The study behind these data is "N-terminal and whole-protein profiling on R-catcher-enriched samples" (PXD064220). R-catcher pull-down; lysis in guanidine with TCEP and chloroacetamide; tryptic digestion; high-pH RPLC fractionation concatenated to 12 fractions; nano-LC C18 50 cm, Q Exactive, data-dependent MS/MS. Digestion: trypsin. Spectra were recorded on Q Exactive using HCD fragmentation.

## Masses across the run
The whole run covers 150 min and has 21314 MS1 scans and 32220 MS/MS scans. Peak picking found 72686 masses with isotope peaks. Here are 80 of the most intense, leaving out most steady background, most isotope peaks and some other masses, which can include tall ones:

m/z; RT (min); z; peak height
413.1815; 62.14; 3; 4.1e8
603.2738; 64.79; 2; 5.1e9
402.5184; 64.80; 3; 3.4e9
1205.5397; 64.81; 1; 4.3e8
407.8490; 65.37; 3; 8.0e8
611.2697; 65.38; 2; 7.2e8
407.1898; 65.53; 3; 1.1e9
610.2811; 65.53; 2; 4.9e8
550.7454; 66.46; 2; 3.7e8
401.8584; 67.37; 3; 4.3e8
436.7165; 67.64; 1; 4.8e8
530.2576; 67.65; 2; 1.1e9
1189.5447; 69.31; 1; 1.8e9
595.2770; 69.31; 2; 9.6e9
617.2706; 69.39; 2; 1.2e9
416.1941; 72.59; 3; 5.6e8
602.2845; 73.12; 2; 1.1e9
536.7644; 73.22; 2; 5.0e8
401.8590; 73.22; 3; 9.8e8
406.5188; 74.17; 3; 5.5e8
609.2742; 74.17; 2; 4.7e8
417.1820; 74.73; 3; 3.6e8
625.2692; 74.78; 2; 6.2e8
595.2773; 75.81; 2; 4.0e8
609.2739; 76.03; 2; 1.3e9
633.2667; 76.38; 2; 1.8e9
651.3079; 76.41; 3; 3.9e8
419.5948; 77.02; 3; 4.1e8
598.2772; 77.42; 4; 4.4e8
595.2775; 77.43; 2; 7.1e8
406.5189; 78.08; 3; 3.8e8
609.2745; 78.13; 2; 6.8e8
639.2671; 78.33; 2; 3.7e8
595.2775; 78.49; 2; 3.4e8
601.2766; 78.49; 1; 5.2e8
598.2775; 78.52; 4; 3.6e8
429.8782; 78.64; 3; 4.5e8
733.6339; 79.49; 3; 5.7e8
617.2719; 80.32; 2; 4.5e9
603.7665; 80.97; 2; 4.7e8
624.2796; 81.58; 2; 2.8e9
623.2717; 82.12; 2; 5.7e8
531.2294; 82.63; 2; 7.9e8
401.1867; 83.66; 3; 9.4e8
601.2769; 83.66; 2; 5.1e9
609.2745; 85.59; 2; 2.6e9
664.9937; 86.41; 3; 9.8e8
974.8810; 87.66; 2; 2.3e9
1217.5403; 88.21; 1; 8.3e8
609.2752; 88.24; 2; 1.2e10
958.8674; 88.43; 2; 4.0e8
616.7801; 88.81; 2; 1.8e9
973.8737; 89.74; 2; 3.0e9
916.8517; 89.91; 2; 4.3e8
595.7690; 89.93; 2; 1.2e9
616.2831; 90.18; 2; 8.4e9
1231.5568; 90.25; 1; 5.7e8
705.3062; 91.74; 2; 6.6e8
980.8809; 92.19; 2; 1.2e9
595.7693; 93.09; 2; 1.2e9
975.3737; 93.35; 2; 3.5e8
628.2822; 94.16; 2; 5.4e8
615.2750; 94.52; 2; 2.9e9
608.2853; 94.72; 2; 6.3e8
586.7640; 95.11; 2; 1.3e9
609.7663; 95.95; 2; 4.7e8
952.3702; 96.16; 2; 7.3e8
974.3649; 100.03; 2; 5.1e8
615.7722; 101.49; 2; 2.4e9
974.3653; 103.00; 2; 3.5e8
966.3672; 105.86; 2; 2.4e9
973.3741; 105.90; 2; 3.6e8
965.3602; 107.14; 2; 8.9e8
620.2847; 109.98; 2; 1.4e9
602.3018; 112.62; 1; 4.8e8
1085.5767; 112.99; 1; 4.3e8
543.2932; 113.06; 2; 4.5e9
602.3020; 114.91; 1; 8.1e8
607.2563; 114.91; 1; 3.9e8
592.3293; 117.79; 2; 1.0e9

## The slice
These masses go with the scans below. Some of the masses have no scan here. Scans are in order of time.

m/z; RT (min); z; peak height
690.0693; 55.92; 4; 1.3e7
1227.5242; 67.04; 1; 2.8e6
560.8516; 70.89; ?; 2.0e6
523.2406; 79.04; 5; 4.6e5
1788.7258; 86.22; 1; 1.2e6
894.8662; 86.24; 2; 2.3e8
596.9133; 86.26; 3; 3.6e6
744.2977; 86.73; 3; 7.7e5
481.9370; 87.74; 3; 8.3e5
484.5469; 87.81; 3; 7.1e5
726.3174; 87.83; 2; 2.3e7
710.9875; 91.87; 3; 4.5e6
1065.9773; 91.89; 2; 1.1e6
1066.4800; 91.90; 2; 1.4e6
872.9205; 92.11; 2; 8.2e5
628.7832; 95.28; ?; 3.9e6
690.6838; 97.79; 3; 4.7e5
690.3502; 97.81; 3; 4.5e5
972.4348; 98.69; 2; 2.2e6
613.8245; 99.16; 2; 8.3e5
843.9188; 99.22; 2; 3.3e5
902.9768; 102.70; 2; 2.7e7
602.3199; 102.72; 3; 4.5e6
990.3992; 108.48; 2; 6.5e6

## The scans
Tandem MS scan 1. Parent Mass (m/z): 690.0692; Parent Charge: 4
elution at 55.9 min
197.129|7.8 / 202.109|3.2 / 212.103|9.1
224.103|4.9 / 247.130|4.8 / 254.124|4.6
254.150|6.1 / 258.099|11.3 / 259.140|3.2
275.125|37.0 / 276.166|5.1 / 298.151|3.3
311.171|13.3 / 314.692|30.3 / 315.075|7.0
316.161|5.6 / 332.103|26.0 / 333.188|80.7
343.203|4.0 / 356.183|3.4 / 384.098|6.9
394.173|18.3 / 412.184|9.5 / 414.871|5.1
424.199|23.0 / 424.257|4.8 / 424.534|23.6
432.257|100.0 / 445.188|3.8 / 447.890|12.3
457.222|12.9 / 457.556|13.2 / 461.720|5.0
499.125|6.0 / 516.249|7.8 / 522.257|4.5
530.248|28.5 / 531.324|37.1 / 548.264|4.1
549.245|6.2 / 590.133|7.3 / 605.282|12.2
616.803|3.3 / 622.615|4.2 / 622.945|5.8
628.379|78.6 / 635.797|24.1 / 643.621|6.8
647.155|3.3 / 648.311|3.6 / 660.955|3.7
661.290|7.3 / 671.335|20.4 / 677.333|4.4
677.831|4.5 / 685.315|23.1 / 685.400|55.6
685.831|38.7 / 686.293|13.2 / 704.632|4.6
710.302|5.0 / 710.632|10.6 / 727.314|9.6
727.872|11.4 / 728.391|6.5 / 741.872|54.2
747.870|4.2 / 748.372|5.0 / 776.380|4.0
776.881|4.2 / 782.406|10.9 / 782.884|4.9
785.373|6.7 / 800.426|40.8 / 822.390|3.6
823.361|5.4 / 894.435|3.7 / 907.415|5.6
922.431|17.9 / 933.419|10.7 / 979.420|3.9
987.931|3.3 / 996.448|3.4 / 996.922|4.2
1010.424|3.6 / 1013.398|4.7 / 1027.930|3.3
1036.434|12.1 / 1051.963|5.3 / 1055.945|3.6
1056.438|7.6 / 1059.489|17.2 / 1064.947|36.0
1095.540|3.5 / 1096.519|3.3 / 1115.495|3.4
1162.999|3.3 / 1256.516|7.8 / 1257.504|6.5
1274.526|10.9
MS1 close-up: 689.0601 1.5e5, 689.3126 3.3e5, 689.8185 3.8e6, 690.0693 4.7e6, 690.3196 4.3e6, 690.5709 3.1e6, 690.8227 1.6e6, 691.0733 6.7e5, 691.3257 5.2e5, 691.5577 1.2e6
Sequence: unknown

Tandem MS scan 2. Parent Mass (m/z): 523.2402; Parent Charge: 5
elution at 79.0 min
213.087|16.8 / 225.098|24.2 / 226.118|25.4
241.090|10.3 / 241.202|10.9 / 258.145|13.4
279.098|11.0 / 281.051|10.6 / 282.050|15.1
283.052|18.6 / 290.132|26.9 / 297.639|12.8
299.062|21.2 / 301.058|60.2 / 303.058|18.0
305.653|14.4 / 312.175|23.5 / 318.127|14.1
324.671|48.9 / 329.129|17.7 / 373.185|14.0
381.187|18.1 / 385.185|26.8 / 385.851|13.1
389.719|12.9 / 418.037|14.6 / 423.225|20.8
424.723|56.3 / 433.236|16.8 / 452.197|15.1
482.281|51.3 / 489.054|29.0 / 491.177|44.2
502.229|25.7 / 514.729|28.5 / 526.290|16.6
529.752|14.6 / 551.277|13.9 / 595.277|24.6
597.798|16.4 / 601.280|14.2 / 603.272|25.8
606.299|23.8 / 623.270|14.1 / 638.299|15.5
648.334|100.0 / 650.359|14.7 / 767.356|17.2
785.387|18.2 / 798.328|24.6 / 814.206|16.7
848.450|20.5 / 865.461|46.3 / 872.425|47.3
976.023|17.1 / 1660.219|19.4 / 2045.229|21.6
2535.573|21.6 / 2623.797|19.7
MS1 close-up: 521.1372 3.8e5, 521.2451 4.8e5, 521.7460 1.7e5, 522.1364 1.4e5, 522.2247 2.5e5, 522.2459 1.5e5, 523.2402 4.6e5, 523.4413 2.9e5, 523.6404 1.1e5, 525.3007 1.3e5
Sequence: no reliable match

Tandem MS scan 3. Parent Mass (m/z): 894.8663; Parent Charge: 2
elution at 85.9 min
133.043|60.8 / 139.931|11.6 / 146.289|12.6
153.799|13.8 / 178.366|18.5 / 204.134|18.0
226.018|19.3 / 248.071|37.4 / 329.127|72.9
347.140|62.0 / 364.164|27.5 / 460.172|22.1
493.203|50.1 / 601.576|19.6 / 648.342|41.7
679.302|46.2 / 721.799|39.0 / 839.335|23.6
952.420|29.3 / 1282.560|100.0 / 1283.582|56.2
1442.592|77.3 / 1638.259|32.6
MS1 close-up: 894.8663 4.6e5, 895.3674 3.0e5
Sequence: SVC[+57.0215]PDYDLC[+57.0215]SVC[+57.0215]EGK
Match probability: 0.90
What each peak is:
y2 +GK 204.134
y4 +C[+57.0215]E 493.203
y6 +SV 679.302
y7 +C[+57.0215] 839.335
y8 +L 952.420
y12 1442.592
y12^2 721.799
b3 +SVC[+57.0215] 347.140
b3-H2O 329.127
internal C[+57.0215]S 248.071
C(cam) immonium 133.043

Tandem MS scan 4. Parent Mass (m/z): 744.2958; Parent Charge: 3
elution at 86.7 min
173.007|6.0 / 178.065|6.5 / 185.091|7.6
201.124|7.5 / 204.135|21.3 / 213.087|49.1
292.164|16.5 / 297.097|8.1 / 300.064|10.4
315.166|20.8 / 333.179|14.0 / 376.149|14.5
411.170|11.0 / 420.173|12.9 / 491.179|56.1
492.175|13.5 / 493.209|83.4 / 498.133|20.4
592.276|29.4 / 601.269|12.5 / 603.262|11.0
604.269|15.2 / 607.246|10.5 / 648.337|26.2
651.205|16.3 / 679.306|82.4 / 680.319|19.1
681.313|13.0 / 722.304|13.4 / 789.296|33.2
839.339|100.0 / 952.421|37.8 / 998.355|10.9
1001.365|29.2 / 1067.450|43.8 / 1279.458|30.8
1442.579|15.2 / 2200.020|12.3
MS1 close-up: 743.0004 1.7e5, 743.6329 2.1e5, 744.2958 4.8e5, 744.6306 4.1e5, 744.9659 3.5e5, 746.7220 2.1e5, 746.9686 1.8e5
Compared with scan 3, this peptide measures about 442.15 Da heavier. Shared peaks include scan 3's y2, y4, y6, y7, y8 and y12. Moved by the same mass: scan 3's b3 to 789.296 (b6 here).
Sequence: YKC[+47.9847]SVC[+57.0215]PDYDLC[+57.0215]SVC[+57.0215]EGK
Match probability: 0.85
What each peak is:
y2 +GK 204.135
y3 +E 333.179
y4 +C[+57.0215] 493.209
y5 +V 592.276
y6 +S 679.306
y7 +C[+57.0215] 839.339
y7^2 420.173
y8 +L 952.421
y9 +D 1067.450
y12 +PDY 1442.579
b2 +YK 292.164
b6 789.296
b8 +PD 1001.365
b10 +YD 1279.458
y3-H2O 315.166
y7-H2O^2 411.170
y10-NH3^2 607.246
b8-H2O^2 492.175
internal PD-CO 185.091
internal PD 213.087
internal PDY 376.149
internal PDYD 491.179
internal C[+47.9847]SVC[+57.0215] 498.133

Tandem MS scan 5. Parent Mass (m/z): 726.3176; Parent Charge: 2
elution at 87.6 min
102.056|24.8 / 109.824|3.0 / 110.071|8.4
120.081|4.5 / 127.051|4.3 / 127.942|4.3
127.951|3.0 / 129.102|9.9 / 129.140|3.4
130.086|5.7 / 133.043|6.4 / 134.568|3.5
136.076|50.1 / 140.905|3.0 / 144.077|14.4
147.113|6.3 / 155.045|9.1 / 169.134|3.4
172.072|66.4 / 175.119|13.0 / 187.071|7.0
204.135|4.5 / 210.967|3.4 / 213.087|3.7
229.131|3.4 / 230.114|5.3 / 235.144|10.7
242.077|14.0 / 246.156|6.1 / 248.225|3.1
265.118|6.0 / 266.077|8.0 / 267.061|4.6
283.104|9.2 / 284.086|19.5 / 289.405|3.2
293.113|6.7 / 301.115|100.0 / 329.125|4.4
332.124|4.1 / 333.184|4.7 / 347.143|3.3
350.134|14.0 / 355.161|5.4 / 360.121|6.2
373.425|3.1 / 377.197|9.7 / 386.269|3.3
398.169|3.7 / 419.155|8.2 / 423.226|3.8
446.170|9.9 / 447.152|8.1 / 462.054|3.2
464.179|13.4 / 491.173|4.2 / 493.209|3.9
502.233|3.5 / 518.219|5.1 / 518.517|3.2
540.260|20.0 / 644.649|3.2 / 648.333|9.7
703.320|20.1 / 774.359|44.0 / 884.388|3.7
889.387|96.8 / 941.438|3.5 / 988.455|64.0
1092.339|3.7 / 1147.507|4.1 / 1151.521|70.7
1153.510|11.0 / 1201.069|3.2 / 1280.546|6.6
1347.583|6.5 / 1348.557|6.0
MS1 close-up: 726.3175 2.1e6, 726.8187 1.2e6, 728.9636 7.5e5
Sequence: NGEYVDAYYMAR
Match probability: 0.98
What each peak is:
y1 +R 175.119
y2 +A 246.156
y3 +M 377.197
y4 +Y 540.260
y5 +Y 703.320
y6 +A 774.359
y7 +D 889.387
y8 +V 988.455
y9 +Y 1151.521
b2 +NG 172.072
b3 +E 301.115
b4 +Y 464.179
y2-NH3 229.131
b2-NH3 155.045
b3-H2O 283.104
b3-NH3 284.086
b4-H2O 446.170
b4-NH3 447.152
a2 144.077
internal GE 187.071
internal EY-CO 265.118
internal EY 293.113
internal GEY-H2O 332.124
internal GEY 350.134
internal AYY 398.169
E immonium 102.056
Y immonium 136.076

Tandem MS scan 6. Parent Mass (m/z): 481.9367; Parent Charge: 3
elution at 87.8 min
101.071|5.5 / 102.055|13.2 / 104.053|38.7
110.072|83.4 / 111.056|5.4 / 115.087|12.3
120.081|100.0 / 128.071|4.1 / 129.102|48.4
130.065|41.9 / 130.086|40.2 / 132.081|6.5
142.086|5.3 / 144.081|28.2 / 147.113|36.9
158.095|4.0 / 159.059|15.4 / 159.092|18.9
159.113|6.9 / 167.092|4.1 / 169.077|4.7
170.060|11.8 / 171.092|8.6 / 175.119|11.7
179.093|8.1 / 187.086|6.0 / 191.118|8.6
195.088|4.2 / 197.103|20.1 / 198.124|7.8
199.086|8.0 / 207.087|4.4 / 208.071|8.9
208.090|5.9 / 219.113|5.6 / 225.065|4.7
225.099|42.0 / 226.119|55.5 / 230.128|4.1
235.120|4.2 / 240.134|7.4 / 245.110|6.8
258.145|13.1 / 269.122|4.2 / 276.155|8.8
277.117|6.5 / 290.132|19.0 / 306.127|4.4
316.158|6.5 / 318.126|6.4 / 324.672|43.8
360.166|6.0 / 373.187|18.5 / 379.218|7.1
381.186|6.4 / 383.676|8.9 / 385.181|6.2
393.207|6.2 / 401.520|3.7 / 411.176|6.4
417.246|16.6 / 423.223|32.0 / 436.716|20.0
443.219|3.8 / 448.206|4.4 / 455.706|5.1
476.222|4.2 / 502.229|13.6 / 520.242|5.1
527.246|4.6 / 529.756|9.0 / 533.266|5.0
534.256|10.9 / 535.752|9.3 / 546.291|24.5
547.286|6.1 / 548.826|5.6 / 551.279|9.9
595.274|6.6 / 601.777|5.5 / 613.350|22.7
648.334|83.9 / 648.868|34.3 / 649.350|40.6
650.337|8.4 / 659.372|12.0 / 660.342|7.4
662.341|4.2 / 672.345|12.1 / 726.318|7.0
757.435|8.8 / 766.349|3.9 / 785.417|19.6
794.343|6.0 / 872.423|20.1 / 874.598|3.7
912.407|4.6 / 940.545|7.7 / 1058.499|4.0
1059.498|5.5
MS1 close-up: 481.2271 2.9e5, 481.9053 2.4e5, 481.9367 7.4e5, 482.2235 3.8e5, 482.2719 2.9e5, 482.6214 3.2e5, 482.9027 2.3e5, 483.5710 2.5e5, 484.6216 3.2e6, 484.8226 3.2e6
Sequence: FAERPALLELER
Match probability: 0.98
What each peak is:
y1 +R 175.119
y3 +LE 417.246
y4 +E 546.291
y5 +L 659.372
y8 +PAL 940.545
y9^2 +R 548.826
y10^2 +E 613.350
y11^2 +A 648.868
b2 +FA 219.113
b6 672.345
y1-NH3 158.095
a2 191.118
E immonium 102.055
F immonium 120.081

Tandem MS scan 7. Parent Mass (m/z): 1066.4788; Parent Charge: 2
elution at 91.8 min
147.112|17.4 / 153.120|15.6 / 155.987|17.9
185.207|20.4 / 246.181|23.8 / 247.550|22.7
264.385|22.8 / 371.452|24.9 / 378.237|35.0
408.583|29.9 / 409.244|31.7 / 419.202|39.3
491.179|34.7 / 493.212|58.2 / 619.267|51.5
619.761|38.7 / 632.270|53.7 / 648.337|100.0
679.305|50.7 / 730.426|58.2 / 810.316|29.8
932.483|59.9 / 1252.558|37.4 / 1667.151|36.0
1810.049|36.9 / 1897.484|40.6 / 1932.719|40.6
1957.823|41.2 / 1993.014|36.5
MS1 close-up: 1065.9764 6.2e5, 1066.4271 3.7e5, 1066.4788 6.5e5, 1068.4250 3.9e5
Sequence: RFDIVVSDC[+57.0215]C[+57.0215]PEDEYVK isolated at M+1
Match probability: 0.90
What each peak is:
y1 +K 147.112
y2 +V 246.181
y3 +Y 409.244
b3 +RFD 419.202
b6 +IVV 730.426
b8 +SD 932.483
b10 +C[+57.0215]C[+57.0215] 1252.558
y16-NH3 1957.823

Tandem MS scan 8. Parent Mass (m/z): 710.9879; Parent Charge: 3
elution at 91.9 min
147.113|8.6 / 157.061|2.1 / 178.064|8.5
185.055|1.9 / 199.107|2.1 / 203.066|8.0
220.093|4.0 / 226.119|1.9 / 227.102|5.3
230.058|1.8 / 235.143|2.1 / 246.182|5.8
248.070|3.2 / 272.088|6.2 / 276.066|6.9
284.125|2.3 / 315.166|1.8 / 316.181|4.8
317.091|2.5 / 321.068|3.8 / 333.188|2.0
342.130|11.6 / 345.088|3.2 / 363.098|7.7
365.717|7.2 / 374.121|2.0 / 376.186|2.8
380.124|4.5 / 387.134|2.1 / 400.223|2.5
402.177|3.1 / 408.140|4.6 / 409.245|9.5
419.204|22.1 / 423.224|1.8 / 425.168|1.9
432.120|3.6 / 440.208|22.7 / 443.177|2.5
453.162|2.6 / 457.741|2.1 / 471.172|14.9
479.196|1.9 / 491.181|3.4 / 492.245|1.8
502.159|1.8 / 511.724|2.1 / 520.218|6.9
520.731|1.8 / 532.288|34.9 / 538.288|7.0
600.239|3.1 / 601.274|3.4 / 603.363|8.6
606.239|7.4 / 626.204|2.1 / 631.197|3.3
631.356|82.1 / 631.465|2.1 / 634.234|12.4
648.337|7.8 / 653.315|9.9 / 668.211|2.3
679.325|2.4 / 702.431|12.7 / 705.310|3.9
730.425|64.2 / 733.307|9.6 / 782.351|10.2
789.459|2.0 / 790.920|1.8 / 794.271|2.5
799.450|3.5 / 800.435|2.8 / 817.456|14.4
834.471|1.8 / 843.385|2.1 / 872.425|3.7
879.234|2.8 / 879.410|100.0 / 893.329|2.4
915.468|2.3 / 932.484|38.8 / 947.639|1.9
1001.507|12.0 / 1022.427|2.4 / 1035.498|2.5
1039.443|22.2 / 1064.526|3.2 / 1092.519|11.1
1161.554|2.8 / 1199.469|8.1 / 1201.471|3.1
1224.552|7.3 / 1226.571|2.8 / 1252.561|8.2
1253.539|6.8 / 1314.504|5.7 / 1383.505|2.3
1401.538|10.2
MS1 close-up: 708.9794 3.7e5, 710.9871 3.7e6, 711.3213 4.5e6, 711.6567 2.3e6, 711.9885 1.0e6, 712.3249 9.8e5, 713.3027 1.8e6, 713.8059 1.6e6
Sequence: RFDIVVSDC[+57.0215]C[+57.0215]PEDEYVK
Match probability: 0.99
What each peak is:
y1 +K 147.113
y2 +V 246.182
y3 +Y 409.245
y4 +E 538.288
y5 +D 653.315
y6 +E 782.351
y7 +P 879.410
y7^2 440.208
y8 +C[+57.0215] 1039.443
y9 +C[+57.0215] 1199.469
y9^2 600.239
y10 +D 1314.504
y11 +S 1401.538
b3 +RFD 419.204
b4 +I 532.288
b5 +V 631.356
b5^2 316.181
b6 +V 730.425
b6^2 365.717
b7 +S 817.456
b8 +D 932.484
b9 +C[+57.0215] 1092.519
b3-NH3 402.177
b7-H2O 799.450
b7-NH3 800.435
b7-H2O^2 400.223
b8-H2O^2 457.741
a5 603.363
a6 702.431
a7 789.459
a9 1064.526
parent-NH3^3 705.310
internal SD-H2O 185.055
internal PE-CO 199.107
internal SD 203.066
internal PE 227.102
internal DC[+57.0215]-CO 248.070
internal DC[+57.0215] 276.066
internal C[+57.0215]C[+57.0215] 321.068
internal PED 342.130
internal SDC[+57.0215]-H2O 345.088
internal SDC[+57.0215] 363.098
internal EDE 374.121
internal FDI 376.186
internal C[+57.0215]PE 387.134
internal DEY 408.140
internal PEDE 471.172
internal C[+57.0215]PED 502.159
internal PEDEY 634.234
internal PEDEYV 733.307

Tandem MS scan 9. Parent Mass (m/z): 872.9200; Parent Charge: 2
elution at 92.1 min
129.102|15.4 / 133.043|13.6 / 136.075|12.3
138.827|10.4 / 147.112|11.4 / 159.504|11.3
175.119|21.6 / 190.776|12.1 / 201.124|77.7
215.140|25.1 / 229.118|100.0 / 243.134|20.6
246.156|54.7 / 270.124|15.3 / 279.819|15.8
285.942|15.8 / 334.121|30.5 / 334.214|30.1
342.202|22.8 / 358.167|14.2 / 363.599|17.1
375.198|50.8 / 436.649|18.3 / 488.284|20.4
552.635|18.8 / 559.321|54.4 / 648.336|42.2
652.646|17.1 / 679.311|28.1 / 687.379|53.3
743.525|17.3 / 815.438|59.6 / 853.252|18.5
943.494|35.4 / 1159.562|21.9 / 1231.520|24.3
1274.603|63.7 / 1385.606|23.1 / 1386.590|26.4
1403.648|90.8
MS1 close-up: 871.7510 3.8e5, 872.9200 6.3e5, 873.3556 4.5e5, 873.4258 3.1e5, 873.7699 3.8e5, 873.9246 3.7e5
Sequence: DLLEDDTQQQALEAR
Match probability: 0.99
What each peak is:
y1 +R 175.119
y2 +A 246.156
y3 +E 375.198
y4 +L 488.284
y5 +A 559.321
y6 +Q 687.379
y7 +Q 815.438
y8 +Q 943.494
y10 +DT 1159.562
y11 +D 1274.603
y12 +E 1403.648
b2 +DL 229.118
b3 +L 342.202
a2 201.124
internal LE-CO 215.140
internal LE 243.134

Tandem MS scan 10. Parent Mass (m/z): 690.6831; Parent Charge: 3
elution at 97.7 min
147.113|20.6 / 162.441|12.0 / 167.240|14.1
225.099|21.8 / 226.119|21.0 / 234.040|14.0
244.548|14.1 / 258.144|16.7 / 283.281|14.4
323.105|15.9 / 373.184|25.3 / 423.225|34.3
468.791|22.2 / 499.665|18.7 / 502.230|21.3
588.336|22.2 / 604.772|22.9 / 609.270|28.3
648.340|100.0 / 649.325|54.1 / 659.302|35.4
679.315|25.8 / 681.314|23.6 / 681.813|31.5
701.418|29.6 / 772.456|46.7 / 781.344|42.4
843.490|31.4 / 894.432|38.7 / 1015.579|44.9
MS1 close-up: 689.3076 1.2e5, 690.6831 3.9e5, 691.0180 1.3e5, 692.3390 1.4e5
Sequence: EGHSIEQLC[+57.0215]ATAALAGEAIK isolated at M+1
Match probability: 0.45
Other possibilities: EGHSLEQLC[+57.0215]ATAALAGEAIK isolated at M+1, 0.45
What each peak is (first sequence):
y1 +K 147.113
y6 588.336
y7 +L 701.418
y8 +A 772.456
y9 +A 843.490
y11 +AT 1015.579
b7 781.344
b8 +L 894.432
b11-H2O^2 604.772

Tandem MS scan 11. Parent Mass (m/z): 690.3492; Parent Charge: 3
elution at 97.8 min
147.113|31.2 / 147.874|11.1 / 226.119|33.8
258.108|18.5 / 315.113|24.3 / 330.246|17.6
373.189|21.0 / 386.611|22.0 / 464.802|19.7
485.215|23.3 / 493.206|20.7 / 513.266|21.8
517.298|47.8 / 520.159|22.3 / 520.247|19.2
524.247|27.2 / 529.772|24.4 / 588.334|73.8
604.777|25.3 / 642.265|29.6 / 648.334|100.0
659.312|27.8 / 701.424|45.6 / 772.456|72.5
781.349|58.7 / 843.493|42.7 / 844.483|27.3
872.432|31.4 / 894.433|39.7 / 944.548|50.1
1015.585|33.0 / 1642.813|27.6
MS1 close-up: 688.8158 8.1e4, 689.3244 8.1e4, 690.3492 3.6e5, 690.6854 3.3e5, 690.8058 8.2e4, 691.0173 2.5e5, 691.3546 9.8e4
Sequence: EGHSIEQLC[+57.0215]ATAALAGEAIK
Match probability: 0.50
Other possibilities: EGHSLEQLC[+57.0215]ATAALAGEAIK, 0.50
What each peak is (first sequence):
y1 +K 147.113
y5 517.298
y6 +A 588.334
y7 +L 701.424
y8 +A 772.456
y9 +A 843.493
y10 +T 944.548
y11 +A 1015.585
b5 524.247
b7 +EQ 781.349
b8 +L 894.433
b11-H2O^2 604.777
internal EQ 258.108

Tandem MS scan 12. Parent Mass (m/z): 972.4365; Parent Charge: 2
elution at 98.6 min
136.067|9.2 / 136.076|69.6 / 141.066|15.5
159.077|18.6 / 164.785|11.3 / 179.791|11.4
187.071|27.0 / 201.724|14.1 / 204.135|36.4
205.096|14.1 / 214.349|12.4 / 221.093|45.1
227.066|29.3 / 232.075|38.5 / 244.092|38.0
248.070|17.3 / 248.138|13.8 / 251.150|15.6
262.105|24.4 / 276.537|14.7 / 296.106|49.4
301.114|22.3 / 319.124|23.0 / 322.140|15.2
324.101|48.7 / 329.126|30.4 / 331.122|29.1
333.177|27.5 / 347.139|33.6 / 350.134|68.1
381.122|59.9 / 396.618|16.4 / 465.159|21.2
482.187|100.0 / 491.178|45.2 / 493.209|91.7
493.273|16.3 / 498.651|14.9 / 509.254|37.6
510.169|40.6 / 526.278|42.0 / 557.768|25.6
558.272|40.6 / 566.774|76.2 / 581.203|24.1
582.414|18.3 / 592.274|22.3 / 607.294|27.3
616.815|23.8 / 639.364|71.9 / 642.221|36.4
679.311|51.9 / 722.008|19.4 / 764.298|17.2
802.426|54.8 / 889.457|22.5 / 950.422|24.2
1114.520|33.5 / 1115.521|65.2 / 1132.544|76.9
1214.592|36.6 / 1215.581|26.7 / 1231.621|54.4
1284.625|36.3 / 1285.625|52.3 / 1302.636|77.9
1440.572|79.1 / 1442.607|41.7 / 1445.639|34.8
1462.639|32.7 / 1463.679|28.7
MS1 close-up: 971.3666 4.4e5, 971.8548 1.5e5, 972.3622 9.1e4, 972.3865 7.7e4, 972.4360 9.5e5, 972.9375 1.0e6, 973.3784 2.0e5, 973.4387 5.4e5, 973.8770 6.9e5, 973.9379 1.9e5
Sequence: QFLHIYSQDVAC[+57.0215]YGEN
Match probability: 0.99
What each peak is:
y2 +EN 262.105
y3 +G 319.124
y4 +Y 482.187
y5 +C[+57.0215] 642.221
b4 526.278
b5 +I 639.364
b6 +Y 802.426
b7 +S 889.457
b8^2 +Q 509.254
b9 +D 1132.544
b9^2 566.774
b10 +V 1231.621
b11 +A 1302.636
y2-H2O 244.092
y3-H2O 301.114
y4-NH3 465.159
b9-H2O 1114.520
b9-NH3 1115.521
b9-H2O^2 557.768
b9-NH3^2 558.272
b10-NH3 1214.592
b10-H2O^2 607.294
b11-H2O 1284.625
b11-NH3 1285.625
b12-NH3 1445.639
a2 248.138
internal GE-CO 159.077
internal GE 187.071
internal YG 221.093
internal AC[+57.0215] 232.075
internal LH 251.150
internal C[+57.0215]Y-CO 296.106
internal C[+57.0215]Y 324.101
internal YGE 350.134
internal C[+57.0215]YG 381.122
internal C[+57.0215]YGE 510.169
Y immonium 136.076

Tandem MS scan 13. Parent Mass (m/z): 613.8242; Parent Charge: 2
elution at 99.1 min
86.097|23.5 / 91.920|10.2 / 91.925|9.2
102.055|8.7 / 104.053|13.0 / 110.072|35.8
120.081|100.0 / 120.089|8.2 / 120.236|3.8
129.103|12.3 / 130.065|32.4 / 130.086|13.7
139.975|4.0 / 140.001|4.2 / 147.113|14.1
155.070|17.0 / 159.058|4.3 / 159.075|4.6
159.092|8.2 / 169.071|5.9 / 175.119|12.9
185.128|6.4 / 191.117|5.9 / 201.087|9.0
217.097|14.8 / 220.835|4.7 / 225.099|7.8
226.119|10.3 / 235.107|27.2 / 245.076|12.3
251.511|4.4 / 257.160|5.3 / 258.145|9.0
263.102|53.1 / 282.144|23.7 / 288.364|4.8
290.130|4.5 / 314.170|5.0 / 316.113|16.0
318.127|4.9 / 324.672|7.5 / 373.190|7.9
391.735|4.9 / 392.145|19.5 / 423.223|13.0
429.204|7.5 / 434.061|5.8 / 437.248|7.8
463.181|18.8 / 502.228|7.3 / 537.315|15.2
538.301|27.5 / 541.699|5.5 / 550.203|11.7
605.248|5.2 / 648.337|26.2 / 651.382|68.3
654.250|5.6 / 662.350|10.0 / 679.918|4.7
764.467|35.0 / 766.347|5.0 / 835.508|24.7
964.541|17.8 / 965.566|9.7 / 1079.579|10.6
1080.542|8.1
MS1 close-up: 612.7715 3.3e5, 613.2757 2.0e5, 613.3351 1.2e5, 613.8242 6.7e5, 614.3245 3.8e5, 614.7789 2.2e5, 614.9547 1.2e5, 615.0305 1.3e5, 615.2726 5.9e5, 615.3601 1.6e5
Sequence: FDEAIITYVR
Match probability: 0.99
What each peak is:
y1 +R 175.119
y3 +YV 437.248
y4 +T 538.301
y5 +I 651.382
y6 +I 764.467
y7 +A 835.508
y8 +E 964.541
y9 +D 1079.579
b2 +FD 263.102
b3 +E 392.145
b4 +A 463.181
y2-NH3 257.160
a2 235.107
internal AI 185.128
internal EA 201.087
internal DE 245.076
internal EAI 314.170
internal DEA 316.113
L/I immonium 86.097
E immonium 102.055
F immonium 120.081

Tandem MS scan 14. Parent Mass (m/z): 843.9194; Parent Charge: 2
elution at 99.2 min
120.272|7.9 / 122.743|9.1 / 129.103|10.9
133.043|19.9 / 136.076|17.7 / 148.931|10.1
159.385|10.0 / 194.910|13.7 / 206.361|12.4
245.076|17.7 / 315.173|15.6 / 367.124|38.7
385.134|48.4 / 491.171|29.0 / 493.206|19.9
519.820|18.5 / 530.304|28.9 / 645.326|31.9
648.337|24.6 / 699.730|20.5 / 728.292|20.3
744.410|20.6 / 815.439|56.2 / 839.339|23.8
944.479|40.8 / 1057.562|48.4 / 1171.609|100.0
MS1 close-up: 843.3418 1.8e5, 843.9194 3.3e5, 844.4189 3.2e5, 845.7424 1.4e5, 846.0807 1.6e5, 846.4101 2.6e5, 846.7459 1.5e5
Sequence: EDASINLEAVDQLNR
Match probability: 0.99
What each peak is:
y4 530.304
y5 +D 645.326
y6 +V 744.410
y7 +A 815.439
y8 +E 944.479
y9 +L 1057.562
y10 +N 1171.609
b2 +ED 245.076
b4-H2O 385.134

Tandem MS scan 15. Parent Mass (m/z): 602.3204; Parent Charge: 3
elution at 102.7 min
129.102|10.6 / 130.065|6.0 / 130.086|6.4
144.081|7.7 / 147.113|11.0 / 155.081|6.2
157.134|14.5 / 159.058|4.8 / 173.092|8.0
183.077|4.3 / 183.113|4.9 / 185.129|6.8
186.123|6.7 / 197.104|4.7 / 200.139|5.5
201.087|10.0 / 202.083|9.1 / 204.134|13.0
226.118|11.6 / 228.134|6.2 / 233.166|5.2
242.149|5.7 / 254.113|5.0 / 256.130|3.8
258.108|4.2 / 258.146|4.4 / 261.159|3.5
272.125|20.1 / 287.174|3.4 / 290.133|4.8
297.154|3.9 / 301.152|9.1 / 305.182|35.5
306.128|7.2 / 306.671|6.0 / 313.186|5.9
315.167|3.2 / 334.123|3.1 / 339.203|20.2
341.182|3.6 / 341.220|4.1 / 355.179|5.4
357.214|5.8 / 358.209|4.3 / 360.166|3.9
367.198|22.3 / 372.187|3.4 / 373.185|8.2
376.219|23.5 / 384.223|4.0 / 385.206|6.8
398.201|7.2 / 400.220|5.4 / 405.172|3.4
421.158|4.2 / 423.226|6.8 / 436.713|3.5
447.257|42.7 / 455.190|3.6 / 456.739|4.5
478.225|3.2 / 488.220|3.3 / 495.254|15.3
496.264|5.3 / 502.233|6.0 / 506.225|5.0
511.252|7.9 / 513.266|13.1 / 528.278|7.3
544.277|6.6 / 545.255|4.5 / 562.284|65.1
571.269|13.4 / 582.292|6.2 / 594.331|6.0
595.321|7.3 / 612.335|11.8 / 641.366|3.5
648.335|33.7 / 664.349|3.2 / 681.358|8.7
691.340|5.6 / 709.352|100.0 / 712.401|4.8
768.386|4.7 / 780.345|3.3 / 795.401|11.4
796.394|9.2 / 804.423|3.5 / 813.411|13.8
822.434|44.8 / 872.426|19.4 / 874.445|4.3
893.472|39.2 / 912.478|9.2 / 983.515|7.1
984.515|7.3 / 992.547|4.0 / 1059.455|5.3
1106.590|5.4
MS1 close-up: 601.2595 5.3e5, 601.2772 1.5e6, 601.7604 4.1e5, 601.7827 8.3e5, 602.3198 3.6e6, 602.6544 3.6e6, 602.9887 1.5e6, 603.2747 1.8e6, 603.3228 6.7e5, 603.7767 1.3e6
Sequence: EAAIQVSNVAIFN[+0.9840]AATGK
Match probability: 0.99
What each peak is:
y1 +K 147.113
y2 +G 204.134
y3 +T 305.182
y4 +A 376.219
y5 +A 447.257
y6 +N[+0.9840] 562.284
y7 +F 709.352
y7^2 355.179
y8 +I 822.434
y9 +A 893.472
y10 +V 992.547
y11 +N 1106.590
b2 +EA 201.087
b3 +A 272.125
b4 +I 385.206
b5 +Q 513.266
b6 +V 612.335
b8 +SN 813.411
b9 +V 912.478
b10 +A 983.515
y1-H2O 129.102
y1-NH3 130.086
y2-H2O 186.123
y3-H2O 287.174
y4-H2O 358.209
y6-H2O 544.277
y6-NH3 545.255
y7-H2O 691.340
y8-H2O 804.423
b2-H2O 183.077
b3-H2O 254.113
b4-H2O 367.198
b5-H2O 495.254
b7-H2O 681.358
b8-H2O 795.401
a2 173.092
a4 357.214
internal AI-CO 157.134
internal AI 185.129
internal QV-CO 200.139
internal SN 202.083
internal QV 228.134
internal IF-CO 233.166
internal IQ 242.149
internal N[+0.9840]AA 258.108
internal IF 261.159
internal QVS-H2O 297.154
internal VSN 301.152
internal AIQ 313.186
internal QVS 315.167
internal IQV 341.220
internal SNVA 372.187
internal AAIQ 384.223
internal VSNV 400.220
b10 13C 984.515

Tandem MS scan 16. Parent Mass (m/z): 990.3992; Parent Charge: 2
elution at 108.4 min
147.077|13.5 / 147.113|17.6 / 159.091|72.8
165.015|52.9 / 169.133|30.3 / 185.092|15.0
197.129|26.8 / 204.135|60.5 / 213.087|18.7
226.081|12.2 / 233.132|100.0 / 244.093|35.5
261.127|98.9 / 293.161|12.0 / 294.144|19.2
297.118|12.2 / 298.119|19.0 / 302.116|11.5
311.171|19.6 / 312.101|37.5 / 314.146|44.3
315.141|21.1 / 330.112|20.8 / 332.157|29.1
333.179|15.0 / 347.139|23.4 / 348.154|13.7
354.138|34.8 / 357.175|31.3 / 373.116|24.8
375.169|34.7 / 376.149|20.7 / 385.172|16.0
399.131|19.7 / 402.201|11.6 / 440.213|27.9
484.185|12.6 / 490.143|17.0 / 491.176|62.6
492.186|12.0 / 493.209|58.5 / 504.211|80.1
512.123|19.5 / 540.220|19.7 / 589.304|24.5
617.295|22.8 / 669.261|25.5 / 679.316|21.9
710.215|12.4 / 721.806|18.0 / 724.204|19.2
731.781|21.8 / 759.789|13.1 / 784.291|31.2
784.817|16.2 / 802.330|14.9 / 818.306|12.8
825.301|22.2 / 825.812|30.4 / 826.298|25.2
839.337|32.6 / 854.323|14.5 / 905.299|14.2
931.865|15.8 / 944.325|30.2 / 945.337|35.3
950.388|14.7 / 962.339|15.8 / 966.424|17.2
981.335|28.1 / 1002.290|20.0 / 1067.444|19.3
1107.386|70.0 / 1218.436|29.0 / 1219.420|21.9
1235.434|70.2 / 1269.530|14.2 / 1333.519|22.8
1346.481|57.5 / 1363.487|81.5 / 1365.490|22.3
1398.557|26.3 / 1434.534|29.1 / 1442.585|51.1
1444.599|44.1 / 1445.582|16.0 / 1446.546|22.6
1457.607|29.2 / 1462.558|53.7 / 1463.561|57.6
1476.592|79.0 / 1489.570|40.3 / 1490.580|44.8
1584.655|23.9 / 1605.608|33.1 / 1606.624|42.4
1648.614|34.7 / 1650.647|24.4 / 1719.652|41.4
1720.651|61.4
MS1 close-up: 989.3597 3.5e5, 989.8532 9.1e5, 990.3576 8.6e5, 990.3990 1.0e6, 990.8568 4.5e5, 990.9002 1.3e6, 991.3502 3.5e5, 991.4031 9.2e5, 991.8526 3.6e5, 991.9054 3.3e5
Sequence: M[+15.9949]LNELQQYC[+57.0215]DEWQGGA with a sodium ion in place of a proton (+21.982 Da); the site is not settled
Match probability: 0.90
What each peak is:
y2 +GA 147.077
y4 +QG 332.157
y6 +E[+21.9819]W 669.261
y7 +D 784.291
y8 +C[+57.0215] 944.325
y9 +Y 1107.386
y10 +Q 1235.434
y11 +Q 1363.487
y12 +L 1476.592
y13 +E 1605.608
y14 +N 1719.652
b2 +M[+15.9949]L 261.127
b3 +N 375.169
b4 +E 504.211
b5 +L 617.295
b11 1462.558
b12 +W 1648.614
y4-H2O 314.146
y10-NH3 1218.436
y11-NH3 1346.481
b2-CH4SO 197.129
b3-CH4SO 311.171
b4-CH4SO 440.213
b11-CH4SO 1398.557
a2 233.132
a5 589.304
internal LNE 357.175
W immonium 159.091
b11 13C 1463.561
y13 13C 1606.624
y14 13C 1720.651

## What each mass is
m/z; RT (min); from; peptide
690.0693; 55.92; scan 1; no label
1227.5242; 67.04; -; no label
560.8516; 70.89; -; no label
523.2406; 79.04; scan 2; no label
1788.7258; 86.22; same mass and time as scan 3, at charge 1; SVC[+57.0215]PDYDLC[+57.0215]SVC[+57.0215]EGK
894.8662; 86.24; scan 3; SVC[+57.0215]PDYDLC[+57.0215]SVC[+57.0215]EGK
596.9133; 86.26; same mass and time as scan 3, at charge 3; SVC[+57.0215]PDYDLC[+57.0215]SVC[+57.0215]EGK
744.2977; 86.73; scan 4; YKC[+47.9847]SVC[+57.0215]PDYDLC[+57.0215]SVC[+57.0215]EGK
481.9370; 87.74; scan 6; FAERPALLELER
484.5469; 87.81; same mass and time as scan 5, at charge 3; NGEYVDAYYMAR
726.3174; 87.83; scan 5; NGEYVDAYYMAR
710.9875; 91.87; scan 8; RFDIVVSDC[+57.0215]C[+57.0215]PEDEYVK
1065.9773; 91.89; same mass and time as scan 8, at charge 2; RFDIVVSDC[+57.0215]C[+57.0215]PEDEYVK
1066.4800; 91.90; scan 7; RFDIVVSDC[+57.0215]C[+57.0215]PEDEYVK isolated at M+1
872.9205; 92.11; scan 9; DLLEDDTQQQALEAR
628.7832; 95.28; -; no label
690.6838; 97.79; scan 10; EGHSIEQLC[+57.0215]ATAALAGEAIK isolated at M+1 (I or L uncertain)
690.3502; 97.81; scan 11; EGHSIEQLC[+57.0215]ATAALAGEAIK (I or L uncertain)
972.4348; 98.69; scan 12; QFLHIYSQDVAC[+57.0215]YGEN
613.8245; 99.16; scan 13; FDEAIITYVR
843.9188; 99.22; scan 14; EDASINLEAVDQLNR
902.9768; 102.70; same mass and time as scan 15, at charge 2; EAAIQVSNVAIFN[+0.9840]AATGK
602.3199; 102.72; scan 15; EAAIQVSNVAIFN[+0.9840]AATGK
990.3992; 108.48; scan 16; M[+15.9949]LNELQQYC[+57.0215]DEWQGGA, carrying a sodium ion in place of a proton (+21.982 Da) at an undetermined site